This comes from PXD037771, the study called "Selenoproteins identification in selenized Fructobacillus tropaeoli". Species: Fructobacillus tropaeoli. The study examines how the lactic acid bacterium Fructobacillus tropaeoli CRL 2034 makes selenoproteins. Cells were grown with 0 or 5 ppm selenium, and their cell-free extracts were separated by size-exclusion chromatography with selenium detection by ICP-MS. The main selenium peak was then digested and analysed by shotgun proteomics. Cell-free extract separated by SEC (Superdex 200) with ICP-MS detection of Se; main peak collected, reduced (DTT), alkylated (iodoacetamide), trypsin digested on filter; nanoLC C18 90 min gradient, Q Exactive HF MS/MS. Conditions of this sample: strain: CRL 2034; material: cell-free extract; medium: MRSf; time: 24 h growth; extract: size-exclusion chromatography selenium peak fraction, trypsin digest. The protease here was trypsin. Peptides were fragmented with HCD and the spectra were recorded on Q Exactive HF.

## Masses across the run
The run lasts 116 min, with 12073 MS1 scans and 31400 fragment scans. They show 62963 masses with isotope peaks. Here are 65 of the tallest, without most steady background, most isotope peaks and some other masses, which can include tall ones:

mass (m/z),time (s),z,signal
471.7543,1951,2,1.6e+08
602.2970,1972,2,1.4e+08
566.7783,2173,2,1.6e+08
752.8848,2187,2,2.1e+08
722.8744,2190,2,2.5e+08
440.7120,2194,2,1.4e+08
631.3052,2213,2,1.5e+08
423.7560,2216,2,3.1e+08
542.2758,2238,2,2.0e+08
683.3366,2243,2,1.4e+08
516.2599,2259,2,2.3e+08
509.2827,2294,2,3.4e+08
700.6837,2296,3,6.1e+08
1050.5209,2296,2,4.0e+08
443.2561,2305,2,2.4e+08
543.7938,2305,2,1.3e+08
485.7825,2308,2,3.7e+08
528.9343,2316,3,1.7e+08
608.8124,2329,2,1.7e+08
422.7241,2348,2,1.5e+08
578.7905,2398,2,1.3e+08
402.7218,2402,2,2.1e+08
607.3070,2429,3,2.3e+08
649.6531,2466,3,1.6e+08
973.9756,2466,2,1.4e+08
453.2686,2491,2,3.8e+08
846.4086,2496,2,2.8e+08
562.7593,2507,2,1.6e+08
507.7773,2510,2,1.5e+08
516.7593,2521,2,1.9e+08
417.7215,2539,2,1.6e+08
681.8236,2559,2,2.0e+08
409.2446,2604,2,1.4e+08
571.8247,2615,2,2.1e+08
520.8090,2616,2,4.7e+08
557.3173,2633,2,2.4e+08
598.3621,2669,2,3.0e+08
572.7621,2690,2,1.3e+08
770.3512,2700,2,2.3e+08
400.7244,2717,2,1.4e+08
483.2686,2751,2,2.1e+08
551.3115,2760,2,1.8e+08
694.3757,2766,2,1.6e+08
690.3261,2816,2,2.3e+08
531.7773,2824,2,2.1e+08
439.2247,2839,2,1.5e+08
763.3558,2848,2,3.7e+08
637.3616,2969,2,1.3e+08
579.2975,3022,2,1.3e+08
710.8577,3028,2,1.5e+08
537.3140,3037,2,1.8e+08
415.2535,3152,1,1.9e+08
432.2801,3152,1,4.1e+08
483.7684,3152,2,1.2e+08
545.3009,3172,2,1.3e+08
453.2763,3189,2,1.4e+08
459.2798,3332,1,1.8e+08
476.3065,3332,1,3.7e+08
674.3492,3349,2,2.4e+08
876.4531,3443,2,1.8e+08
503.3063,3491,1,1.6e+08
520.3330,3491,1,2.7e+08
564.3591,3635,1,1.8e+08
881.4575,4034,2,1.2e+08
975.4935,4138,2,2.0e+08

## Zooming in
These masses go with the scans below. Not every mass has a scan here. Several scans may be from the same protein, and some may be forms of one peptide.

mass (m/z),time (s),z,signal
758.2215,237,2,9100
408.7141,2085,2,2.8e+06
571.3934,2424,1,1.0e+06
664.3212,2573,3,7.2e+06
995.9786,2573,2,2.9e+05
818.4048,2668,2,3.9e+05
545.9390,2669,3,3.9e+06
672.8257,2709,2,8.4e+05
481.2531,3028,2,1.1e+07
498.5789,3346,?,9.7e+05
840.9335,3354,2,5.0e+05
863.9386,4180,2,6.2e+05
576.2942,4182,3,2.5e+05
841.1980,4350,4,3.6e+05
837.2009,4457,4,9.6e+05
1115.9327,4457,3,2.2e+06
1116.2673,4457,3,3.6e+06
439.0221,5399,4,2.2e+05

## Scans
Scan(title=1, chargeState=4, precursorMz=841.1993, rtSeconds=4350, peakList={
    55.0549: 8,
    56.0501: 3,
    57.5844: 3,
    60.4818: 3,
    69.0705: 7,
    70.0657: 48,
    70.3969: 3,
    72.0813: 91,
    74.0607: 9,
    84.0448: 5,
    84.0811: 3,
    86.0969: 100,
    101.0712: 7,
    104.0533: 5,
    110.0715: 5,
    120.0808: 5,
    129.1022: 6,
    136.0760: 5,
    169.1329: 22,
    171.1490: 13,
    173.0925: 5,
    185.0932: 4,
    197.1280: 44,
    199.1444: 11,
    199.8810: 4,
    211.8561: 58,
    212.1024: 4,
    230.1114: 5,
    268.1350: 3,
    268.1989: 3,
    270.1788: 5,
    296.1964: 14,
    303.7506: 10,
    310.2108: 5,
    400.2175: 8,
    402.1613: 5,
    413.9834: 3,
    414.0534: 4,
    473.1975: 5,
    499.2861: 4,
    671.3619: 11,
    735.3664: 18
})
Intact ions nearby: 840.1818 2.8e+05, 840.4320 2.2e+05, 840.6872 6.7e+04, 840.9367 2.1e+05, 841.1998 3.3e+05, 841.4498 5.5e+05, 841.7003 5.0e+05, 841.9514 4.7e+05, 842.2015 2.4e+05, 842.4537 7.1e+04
Ion assignments:
imm. P 70.0657
imm. V 72.0813
y_1²⁺ 74.0607
imm. E-H2O 84.0448
imm. K-NH3 84.0811
imm. L/I 86.0969
imm. M 104.0533
imm. H 110.0715
imm. F 120.0808
y_1-H2O 129.1022
int PV-CO 169.1329
a_2 171.1490
int AT 173.0925
int PS 185.0932
int PV 197.1280
b_2 199.1444
int ATG-H2O 212.1024
int ATG 230.1114
b_3 270.1788
int PVV 296.1964
int VIP 310.2108
b_6 499.2861
y_7 735.3664
Assignment: VVATGAGDPSPFLEELHAAGVTVIPVVPSVSM[Oxidation]AK
Confidence: tentative
Next best: none found
From: Probable nitronate monooxygenase (R53137_KAKDMLNK_00841, A0ABN9YS18), if the peptide is right

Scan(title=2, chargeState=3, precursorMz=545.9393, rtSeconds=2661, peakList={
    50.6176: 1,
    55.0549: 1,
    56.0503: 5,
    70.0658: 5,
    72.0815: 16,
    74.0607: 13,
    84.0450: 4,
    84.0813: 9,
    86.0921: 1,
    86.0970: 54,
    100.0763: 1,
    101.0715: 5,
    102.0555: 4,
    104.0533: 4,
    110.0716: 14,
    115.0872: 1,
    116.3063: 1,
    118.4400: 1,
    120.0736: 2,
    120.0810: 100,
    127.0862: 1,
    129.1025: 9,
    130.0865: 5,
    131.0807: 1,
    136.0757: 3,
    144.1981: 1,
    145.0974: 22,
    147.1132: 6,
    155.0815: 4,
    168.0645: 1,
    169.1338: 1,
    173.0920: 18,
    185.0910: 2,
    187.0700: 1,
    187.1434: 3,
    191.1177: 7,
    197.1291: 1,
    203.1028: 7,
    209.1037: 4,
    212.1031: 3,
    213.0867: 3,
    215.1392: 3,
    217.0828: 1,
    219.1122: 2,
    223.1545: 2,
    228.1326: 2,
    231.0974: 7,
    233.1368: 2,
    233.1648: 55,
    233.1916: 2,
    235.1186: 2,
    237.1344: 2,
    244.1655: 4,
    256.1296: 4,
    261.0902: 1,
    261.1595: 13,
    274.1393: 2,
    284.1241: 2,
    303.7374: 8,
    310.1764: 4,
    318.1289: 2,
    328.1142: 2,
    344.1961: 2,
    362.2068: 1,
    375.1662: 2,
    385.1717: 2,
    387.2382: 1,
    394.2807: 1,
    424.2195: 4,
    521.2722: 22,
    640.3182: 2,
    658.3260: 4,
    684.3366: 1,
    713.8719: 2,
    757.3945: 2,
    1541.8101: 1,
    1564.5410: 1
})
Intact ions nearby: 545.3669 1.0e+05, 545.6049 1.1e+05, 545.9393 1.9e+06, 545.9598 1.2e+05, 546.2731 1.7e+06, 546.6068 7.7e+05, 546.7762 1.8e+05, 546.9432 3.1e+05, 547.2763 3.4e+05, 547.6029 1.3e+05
Ion assignments:
imm. P 70.0658
imm. V 72.0815
y_1²⁺ 74.0607
imm. E-H2O 84.0450
imm. K-NH3 84.0813
imm. L/I 86.0970
imm. E 102.0555
imm. H 110.0716
imm. F 120.0810
y_1-H2O 129.1025
y_1-NH3 130.0865
imm. Y 136.0757
int TA-CO 145.0974
y_1 147.1132
int TA-H2O 155.0815
int TA 173.0920
int LT-CO 187.1434
int LT-H2O 197.1291
int TE-CO 203.1028
int PN 212.1031
int TE-H2O 213.0867
int LT 215.1392
int ES 217.0828
int TE 231.0974
a_2 233.1648
int HP 235.1186
int VH 237.1344
int TAT-H2O 256.1296
b_2 261.1595
int TAT 274.1393
y_2 310.1764
int TES 318.1289
b_3-H2O 344.1961
b_3 362.2068
int PNY 375.1662
y_3 424.2195
y_4 521.2722
y_5 658.3260
y_6 757.3945
Assignment: FLTATESEVHPNYK
Confidence: firm
Next best: none found
From: Probable nitronate monooxygenase (R53137_KAKDMLNK_00841, A0ABN9YS18)

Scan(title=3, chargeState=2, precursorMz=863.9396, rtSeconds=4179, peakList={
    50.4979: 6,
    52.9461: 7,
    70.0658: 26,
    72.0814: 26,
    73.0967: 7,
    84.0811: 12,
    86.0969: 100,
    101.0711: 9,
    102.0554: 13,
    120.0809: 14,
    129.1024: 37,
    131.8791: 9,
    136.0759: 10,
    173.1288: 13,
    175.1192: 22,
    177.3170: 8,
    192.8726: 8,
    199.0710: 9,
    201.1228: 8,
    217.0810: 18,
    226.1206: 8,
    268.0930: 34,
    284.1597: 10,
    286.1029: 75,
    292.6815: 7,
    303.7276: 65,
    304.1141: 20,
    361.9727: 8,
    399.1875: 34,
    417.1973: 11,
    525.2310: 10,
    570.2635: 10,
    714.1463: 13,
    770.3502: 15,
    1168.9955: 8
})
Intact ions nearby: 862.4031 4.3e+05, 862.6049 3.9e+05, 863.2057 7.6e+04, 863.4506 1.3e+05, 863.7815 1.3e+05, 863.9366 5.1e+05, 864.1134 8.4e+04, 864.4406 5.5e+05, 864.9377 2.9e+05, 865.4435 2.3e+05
Ion assignments:
imm. V 72.0814
imm. L/I 86.0969
imm. E 102.0554
imm. Y 136.0759
int SL-CO 173.1288
y_1 175.1192
b_2-H2O 199.0710
int SL 201.1228
b_2 217.0810
b_3-H2O 286.1029
b_3 304.1141
b_4-H2O 399.1875
b_4 417.1973
y_4 570.2635
y_6 770.3502
Assignment: DTSLASGIVLAEMTYR
Confidence: good
Next best: none found
From: Permease component (HisM) (R53137_KAKDMLNK_00891, A0ABM9MVC1)

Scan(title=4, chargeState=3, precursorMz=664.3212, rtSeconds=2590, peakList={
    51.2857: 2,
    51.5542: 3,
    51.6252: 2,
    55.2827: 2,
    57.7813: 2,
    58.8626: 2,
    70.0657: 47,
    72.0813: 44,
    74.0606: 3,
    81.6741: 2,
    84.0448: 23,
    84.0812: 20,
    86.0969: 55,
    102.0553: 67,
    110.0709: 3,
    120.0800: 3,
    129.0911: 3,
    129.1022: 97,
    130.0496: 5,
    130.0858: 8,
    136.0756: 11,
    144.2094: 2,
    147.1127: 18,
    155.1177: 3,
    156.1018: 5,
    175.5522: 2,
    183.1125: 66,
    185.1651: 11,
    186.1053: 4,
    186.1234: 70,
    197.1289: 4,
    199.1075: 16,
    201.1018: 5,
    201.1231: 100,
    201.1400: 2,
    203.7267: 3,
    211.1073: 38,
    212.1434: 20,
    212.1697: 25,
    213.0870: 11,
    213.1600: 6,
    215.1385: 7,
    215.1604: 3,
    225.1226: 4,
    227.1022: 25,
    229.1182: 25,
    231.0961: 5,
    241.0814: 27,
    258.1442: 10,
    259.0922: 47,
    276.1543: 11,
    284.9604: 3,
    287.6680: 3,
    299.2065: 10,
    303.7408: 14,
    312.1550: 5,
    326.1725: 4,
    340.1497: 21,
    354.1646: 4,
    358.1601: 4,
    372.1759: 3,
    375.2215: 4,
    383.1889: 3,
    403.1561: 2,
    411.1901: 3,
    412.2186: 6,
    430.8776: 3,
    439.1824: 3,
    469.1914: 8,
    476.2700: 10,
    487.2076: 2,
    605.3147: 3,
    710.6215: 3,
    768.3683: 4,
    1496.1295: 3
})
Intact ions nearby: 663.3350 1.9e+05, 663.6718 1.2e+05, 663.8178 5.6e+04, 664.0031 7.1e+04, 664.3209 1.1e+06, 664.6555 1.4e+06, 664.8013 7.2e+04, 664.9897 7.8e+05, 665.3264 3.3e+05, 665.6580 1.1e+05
Ion assignments:
imm. P 70.0657
imm. V 72.0813
y_1²⁺ 74.0606
imm. E-H2O 84.0448
imm. K-NH3 84.0812
imm. L/I 86.0969
a_1 102.0553
y_1-H2O 129.1022
y_1-NH3 130.0858
imm. Y 136.0756
y_1 147.1127
int GK 186.1234
int PE-CO 199.1075
a_2 201.1231
b_2-H2O 211.1073
int PD 213.0870
int PE 227.1022
b_2 229.1182
int ET 231.0961
int EE-H2O 241.0814
y_2-H2O 258.1442
int EE 259.0922
y_2 276.1543
int IGK 299.2065
b_3-H2O 340.1497
int EEI-H2O 354.1646
b_3 358.1601
int EEI 372.1759
y_3 375.2215
int GKPE 412.2186
int PEPD 439.1824
b_4-H2O 469.1914
y_4 476.2700
b_4 487.2076
y_5 605.3147
y_6 768.3683
Assignment: EVEEIGKPEPDYETVEK
Confidence: firm
Next best: none found
From: Probable nitronate monooxygenase (R53137_KAKDMLNK_00841, A0ABN9YS18)

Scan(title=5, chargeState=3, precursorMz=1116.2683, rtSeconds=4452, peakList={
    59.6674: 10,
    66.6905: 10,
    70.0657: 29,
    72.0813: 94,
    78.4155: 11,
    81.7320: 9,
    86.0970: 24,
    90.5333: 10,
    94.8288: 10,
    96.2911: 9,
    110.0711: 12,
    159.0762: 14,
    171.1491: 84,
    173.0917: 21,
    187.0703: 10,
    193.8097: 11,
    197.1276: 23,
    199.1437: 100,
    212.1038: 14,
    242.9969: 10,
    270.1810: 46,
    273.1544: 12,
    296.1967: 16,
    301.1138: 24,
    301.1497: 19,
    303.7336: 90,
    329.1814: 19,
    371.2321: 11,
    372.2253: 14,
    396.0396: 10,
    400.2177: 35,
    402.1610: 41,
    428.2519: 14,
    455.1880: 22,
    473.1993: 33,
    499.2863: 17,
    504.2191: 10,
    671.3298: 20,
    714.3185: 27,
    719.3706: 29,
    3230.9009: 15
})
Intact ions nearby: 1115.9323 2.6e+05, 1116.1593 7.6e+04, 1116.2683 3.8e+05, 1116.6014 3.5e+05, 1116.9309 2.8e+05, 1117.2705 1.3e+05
Ion assignments:
imm. P 70.0657
imm. V 72.0813
imm. L/I 86.0970
imm. H 110.0711
int TG 159.0762
a_2 171.1491
int AT 173.0917
int PV 197.1276
b_2 199.1437
b_3 270.1810
int PVV 296.1967
int GAGD 301.1138
int ATGA 301.1497
int VATG 329.1814
b_4 371.2321
b_5 428.2519
b_6 499.2863
b_8 671.3298
y_7 719.3706
Assignment: VVATGAGDPSPFLEELHAAGVTVIPVVPSVSMAK selected as M+1
Confidence: tentative
Next best: none found
From: Probable nitronate monooxygenase (R53137_KAKDMLNK_00841, A0ABN9YS18), if the peptide is right

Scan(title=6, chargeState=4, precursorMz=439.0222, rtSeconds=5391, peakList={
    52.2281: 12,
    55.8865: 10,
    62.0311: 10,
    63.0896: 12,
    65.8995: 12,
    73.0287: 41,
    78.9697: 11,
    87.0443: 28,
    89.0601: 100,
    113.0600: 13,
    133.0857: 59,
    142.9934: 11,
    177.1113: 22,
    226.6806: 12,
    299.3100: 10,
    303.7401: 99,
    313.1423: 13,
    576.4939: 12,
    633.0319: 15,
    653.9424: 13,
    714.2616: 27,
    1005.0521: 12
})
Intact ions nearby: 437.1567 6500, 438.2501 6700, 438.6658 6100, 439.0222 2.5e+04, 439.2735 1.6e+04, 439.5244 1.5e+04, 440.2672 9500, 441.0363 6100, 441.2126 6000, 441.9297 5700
Ion assignments: no assignments
Assignment: no reliable match

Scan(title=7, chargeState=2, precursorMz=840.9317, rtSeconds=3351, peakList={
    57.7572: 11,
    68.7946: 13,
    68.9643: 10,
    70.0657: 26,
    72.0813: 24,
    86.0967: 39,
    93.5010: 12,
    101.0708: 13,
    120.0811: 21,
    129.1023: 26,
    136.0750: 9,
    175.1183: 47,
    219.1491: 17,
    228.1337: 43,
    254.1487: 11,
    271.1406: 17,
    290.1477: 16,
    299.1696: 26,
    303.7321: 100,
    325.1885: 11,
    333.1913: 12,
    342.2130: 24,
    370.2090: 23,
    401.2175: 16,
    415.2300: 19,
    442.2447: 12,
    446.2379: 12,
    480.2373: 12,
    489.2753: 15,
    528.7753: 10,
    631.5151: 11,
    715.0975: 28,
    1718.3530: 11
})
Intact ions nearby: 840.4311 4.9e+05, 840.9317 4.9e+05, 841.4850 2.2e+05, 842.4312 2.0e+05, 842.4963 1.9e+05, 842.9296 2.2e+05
Ion assignments:
imm. V 72.0813
imm. L/I 86.0967
imm. Q 101.0708
imm. F 120.0811
a_2 129.1023
y_1 175.1183
b_3 228.1337
int AAF 290.1477
b_4 299.1696
y_3 333.1913
a_5 342.2130
b_5 370.2090
Assignment: GVAAAFALGASGVQM[Oxidation]GTR selected as M+1
Confidence: speculative
Next best: none found
From: Probable nitronate monooxygenase (R53137_KAKDMLNK_00841, A0ABN9YS18), if the peptide is right

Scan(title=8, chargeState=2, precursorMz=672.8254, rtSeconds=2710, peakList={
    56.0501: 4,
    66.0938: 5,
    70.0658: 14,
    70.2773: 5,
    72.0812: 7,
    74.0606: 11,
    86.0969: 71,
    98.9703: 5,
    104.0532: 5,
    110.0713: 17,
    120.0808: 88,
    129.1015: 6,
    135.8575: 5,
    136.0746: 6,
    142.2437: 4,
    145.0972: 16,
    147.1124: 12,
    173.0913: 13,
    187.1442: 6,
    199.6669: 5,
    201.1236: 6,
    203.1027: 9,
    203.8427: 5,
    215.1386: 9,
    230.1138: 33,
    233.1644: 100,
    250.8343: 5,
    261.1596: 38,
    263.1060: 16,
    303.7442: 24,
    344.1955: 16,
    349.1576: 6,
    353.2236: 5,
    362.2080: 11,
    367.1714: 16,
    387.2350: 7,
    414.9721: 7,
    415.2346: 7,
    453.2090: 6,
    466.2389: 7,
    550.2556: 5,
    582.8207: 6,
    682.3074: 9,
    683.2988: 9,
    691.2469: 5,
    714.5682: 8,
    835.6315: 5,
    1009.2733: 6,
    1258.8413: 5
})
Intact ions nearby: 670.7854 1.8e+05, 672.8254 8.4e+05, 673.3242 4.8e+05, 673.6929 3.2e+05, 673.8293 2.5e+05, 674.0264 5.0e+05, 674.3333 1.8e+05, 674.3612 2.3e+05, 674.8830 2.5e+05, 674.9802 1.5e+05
Compared with scan 2, this peptide measures about 291.16 Da lighter. The peaks in common include scan 2's b_2 and b_3. Shifted by that mass: that scan's y_4 to 230.1138 (y_2 here), y_5 to 367.1714 (y_3 here), y_6 to 466.2389 (y_4 here).
Ion assignments:
imm. P 70.0658
imm. V 72.0812
imm. T 74.0606
imm. L/I 86.0969
imm. H 110.0713
imm. F 120.0808
int TA-CO 145.0972
int TA 173.0913
int LT-CO 187.1442
int LT 215.1386
y_2 230.1138
a_2 233.1644
b_2 261.1596
b_3-H2O 344.1955
b_3 362.2080
y_3 367.1714
b_4-H2O 415.2346
int SEVH 453.2090
y_4 466.2389
y_6 682.3074
Assignment: FLTATESEVHPN
Confidence: firm
Next best: none found
From: Probable nitronate monooxygenase (R53137_KAKDMLNK_00841, A0ABN9YS18)

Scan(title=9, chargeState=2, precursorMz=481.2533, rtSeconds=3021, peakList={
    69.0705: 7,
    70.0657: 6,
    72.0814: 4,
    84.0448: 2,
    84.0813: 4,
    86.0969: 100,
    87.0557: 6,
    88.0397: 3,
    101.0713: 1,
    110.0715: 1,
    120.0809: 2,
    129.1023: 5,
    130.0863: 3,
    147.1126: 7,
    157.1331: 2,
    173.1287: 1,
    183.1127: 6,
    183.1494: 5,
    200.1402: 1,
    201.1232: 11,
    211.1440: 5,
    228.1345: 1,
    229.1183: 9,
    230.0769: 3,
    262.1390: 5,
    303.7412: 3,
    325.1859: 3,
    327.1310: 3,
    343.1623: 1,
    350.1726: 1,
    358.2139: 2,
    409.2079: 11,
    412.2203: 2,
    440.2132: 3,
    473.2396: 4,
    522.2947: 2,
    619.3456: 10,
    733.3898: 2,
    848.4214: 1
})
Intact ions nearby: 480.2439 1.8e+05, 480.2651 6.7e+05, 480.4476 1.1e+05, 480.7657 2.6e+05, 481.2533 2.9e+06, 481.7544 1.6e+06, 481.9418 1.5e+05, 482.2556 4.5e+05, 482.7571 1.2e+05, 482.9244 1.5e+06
Ion assignments:
imm. P 70.0657
imm. K-NH3 84.0813
imm. L/I 86.0969
imm. N 87.0557
imm. D 88.0397
imm. F 120.0809
y_1-H2O 129.1023
y_1-NH3 130.0863
y_1 147.1126
int PI-CO 183.1494
a_2 201.1232
int PI 211.1440
b_2 229.1183
int DN 230.0769
y_2 262.1390
int NPI 325.1859
int DNP 327.1310
b_3 343.1623
int PIF 358.2139
y_3 409.2079
a_4 412.2203
b_4 440.2132
int PIFD 473.2396
y_4 522.2947
y_5 619.3456
y_6 733.3898
y_7 848.4214
Assignment: IDNPIFDK
Confidence: firm
Next best: none found
From: Probable nitronate monooxygenase (R53137_KAKDMLNK_00841, A0ABN9YS18)

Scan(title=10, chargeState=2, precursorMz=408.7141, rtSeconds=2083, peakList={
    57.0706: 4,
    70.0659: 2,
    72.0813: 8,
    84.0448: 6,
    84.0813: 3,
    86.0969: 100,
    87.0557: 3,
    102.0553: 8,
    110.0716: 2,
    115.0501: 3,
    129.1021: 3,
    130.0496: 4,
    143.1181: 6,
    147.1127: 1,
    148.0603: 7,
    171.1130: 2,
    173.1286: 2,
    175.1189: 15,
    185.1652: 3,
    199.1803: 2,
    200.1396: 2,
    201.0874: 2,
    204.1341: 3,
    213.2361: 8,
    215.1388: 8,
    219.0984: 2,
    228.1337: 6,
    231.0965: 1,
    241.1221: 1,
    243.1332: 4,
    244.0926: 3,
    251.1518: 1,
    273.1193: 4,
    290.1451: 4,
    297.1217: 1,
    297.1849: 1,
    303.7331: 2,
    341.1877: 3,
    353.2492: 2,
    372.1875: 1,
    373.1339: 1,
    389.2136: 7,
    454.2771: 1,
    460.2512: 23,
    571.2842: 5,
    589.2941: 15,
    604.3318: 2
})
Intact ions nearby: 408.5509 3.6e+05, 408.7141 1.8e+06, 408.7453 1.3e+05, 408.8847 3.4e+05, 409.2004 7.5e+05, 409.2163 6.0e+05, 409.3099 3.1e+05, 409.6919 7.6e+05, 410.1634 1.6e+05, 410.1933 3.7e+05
Ion assignments:
imm. V 72.0813
imm. E-H2O 84.0448
imm. L/I 86.0969
a_2 87.0557
imm. E 102.0553
b_2 115.0501
int GL-CO 143.1181
int GL 171.1130
y_1 175.1189
a_3 200.1396
int EA 201.0874
int LE-CO 215.1388
b_3 228.1337
int LE 243.1332
y_2-NH3 273.1193
y_2 290.1451
y_3-NH3 372.1875
y_3 389.2136
y_4 460.2512
y_5-H2O 571.2842
y_5 589.2941
Assignment: GGLEAVDR
Confidence: firm
Next best: none found
From: Permease component (HisM) (R53137_KAKDMLNK_00891, A0ABM9MVC1)

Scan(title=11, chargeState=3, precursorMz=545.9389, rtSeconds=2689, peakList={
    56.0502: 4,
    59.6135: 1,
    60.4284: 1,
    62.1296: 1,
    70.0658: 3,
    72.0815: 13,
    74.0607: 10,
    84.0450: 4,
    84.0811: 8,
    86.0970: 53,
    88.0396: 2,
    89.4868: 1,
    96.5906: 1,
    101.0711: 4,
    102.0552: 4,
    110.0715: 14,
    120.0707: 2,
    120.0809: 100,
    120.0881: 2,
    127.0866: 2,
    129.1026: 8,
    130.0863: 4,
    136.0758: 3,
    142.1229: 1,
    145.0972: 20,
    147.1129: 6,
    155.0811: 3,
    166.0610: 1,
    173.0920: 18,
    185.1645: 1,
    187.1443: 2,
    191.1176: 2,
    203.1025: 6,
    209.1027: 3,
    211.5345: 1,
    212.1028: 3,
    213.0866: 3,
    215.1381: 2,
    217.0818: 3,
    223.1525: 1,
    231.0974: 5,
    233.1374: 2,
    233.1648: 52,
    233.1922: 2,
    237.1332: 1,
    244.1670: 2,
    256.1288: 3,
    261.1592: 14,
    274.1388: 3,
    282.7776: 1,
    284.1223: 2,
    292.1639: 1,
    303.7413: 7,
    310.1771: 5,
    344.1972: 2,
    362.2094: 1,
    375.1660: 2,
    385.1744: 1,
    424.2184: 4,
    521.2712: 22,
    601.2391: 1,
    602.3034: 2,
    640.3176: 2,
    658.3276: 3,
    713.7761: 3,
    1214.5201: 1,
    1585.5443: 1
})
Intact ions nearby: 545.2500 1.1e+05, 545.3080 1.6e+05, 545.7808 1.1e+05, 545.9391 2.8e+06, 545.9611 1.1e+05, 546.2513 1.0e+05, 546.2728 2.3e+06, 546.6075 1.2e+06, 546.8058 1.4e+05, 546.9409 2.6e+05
Same precursor as scan 2 and at about the same time. Shared peaks include that scan's b_2, b_3, y_1, y_1²⁺, y_2, y_3, y_4 and y_5.
Ion assignments:
imm. P 70.0658
imm. V 72.0815
y_1²⁺ 74.0607
imm. E-H2O 84.0450
imm. K-NH3 84.0811
imm. L/I 86.0970
imm. E 102.0552
imm. H 110.0715
imm. F 120.0809
y_1-H2O 129.1026
y_1-NH3 130.0863
imm. Y 136.0758
int TA-CO 145.0972
y_1 147.1129
int TA-H2O 155.0811
int TA 173.0920
int LT-CO 187.1443
int TE-CO 203.1025
int PN 212.1028
int TE-H2O 213.0866
int LT 215.1381
int ES 217.0818
int TE 231.0974
a_2 233.1648
int VH 237.1332
int TAT-H2O 256.1288
b_2 261.1592
int TAT 274.1388
y_2-H2O 292.1639
y_2 310.1771
b_3-H2O 344.1972
b_3 362.2094
int PNY 375.1660
y_3 424.2184
y_4 521.2712
y_5 658.3276
Assignment: FLTATESEVHPNYK
Confidence: firm
Next best: none found
From: Probable nitronate monooxygenase (R53137_KAKDMLNK_00841, A0ABN9YS18)

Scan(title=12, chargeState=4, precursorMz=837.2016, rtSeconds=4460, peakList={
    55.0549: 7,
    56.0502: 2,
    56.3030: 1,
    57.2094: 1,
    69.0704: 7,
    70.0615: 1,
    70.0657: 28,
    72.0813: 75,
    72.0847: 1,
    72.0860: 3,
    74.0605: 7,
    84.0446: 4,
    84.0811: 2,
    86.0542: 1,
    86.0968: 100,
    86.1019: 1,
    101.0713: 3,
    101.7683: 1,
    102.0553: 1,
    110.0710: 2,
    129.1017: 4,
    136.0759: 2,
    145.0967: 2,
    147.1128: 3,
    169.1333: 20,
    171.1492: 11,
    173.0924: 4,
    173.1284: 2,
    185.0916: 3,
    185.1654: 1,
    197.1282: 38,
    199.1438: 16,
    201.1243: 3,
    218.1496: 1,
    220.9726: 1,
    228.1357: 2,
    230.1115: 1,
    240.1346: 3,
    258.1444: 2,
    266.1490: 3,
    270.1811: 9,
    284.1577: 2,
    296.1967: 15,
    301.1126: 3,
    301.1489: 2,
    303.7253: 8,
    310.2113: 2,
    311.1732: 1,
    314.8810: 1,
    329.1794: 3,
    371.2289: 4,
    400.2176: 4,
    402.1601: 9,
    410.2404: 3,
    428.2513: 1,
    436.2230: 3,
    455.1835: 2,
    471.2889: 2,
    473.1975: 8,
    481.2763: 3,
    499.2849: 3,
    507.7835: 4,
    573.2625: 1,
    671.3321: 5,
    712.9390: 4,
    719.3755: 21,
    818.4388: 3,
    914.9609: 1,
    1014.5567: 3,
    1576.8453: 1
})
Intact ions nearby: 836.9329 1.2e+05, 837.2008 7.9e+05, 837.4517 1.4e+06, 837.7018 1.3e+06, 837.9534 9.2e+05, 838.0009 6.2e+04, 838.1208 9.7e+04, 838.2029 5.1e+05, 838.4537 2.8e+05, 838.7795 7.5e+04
Ion assignments:
imm. P 70.0657
imm. V 72.0813
y_1²⁺ 74.0605
imm. E-H2O 84.0446
imm. K-NH3 84.0811
imm. L/I 86.0968
imm. E 102.0553
imm. H 110.0710
y_1-H2O 129.1017
int AT-CO 145.0967
y_1 147.1128
int PV-CO 169.1333
a_2 171.1492
int AT 173.0924
int PS 185.0916
int PV 197.1282
b_2 199.1438
y_2-NH3 201.1243
y_2 218.1496
int AGV 228.1357
int ATG 230.1115
int GVT-H2O 240.1346
int GVT 258.1444
int VPS-H2O 266.1490
b_3 270.1811
int VPS 284.1577
int PVV 296.1967
int GAGD 301.1126
int ATGA 301.1489
int VIP 310.2113
int VATG 329.1794
b_4 371.2289
b_5-H2O 410.2404
b_5 428.2513
y_4 436.2230
a_6 471.2889
b_6-H2O 481.2763
b_6 499.2849
y_10²⁺ 507.7835
b_8 671.3321
y_7 719.3755
y_8 818.4388
y_10 1014.5567
Assignment: VVATGAGDPSPFLEELHAAGVTVIPVVPSVSMAK
Confidence: good
Next best: none found
From: Probable nitronate monooxygenase (R53137_KAKDMLNK_00841, A0ABN9YS18)

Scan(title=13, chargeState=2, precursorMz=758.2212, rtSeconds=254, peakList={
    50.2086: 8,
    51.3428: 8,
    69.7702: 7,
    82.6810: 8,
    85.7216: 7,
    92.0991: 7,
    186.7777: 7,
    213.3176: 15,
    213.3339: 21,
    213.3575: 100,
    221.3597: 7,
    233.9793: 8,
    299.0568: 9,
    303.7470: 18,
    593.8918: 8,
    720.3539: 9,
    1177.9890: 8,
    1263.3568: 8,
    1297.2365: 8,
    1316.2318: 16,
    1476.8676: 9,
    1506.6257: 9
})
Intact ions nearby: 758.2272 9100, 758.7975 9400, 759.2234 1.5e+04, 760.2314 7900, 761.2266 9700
Ion assignments: no assignments
Assignment: unassigned

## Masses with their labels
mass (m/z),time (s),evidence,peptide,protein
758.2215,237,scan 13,unknown,-
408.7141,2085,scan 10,GGLEAVDR,Permease component (HisM) (A0ABM9MVC1)
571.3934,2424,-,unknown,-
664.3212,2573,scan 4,EVEEIGKPEPDYETVEK,Probable nitronate monooxygenase (A0ABN9YS18)
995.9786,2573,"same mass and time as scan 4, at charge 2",EVEEIGKPEPDYETVEK,Probable nitronate monooxygenase (A0ABN9YS18)
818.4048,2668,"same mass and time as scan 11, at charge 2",FLTATESEVHPNYK,Probable nitronate monooxygenase (A0ABN9YS18)
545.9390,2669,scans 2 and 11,FLTATESEVHPNYK,Probable nitronate monooxygenase (A0ABN9YS18)
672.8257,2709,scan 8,FLTATESEVHPN,Probable nitronate monooxygenase (A0ABN9YS18)
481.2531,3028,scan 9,IDNPIFDK,Probable nitronate monooxygenase (A0ABN9YS18)
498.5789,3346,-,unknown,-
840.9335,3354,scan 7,GVAAAFALGASGVQM[Oxidation]GTR selected as M+1 (only a guess),"Probable nitronate monooxygenase (A0ABN9YS18), if the peptide is right"
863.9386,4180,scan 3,DTSLASGIVLAEMTYR,Permease component (HisM) (A0ABM9MVC1)
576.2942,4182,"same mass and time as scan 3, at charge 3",DTSLASGIVLAEMTYR,Permease component (HisM) (A0ABM9MVC1)
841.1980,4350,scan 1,VVATGAGDPSPFLEELHAAGVTVIPVVPSVSM[Oxidation]AK (uncertain),"Probable nitronate monooxygenase (A0ABN9YS18), if the peptide is right"
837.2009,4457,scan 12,VVATGAGDPSPFLEELHAAGVTVIPVVPSVSMAK,Probable nitronate monooxygenase (A0ABN9YS18)
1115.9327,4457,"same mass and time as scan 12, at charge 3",VVATGAGDPSPFLEELHAAGVTVIPVVPSVSMAK,Probable nitronate monooxygenase (A0ABN9YS18)
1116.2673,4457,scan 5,VVATGAGDPSPFLEELHAAGVTVIPVVPSVSMAK selected as M+1 (uncertain),"Probable nitronate monooxygenase (A0ABN9YS18), if the peptide is right"
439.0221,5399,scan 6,unknown,-

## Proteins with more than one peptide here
- Scans 2, 4, 8, 9, 11 and 12: 5 peptides of Probable nitronate monooxygenase (R53137_KAKDMLNK_00841, A0ABN9YS18). These scans cover residues 5-12, 95-128, 198-211 and 248-264 of its 321 residues. Scans 1, 5 and 7 may belong here too.
- Scans 3 and 10: 2 peptides of Permease component (HisM) (R53137_KAKDMLNK_00891, A0ABM9MVC1). These scans cover residues 110-117 and 160-175 of its 217 residues.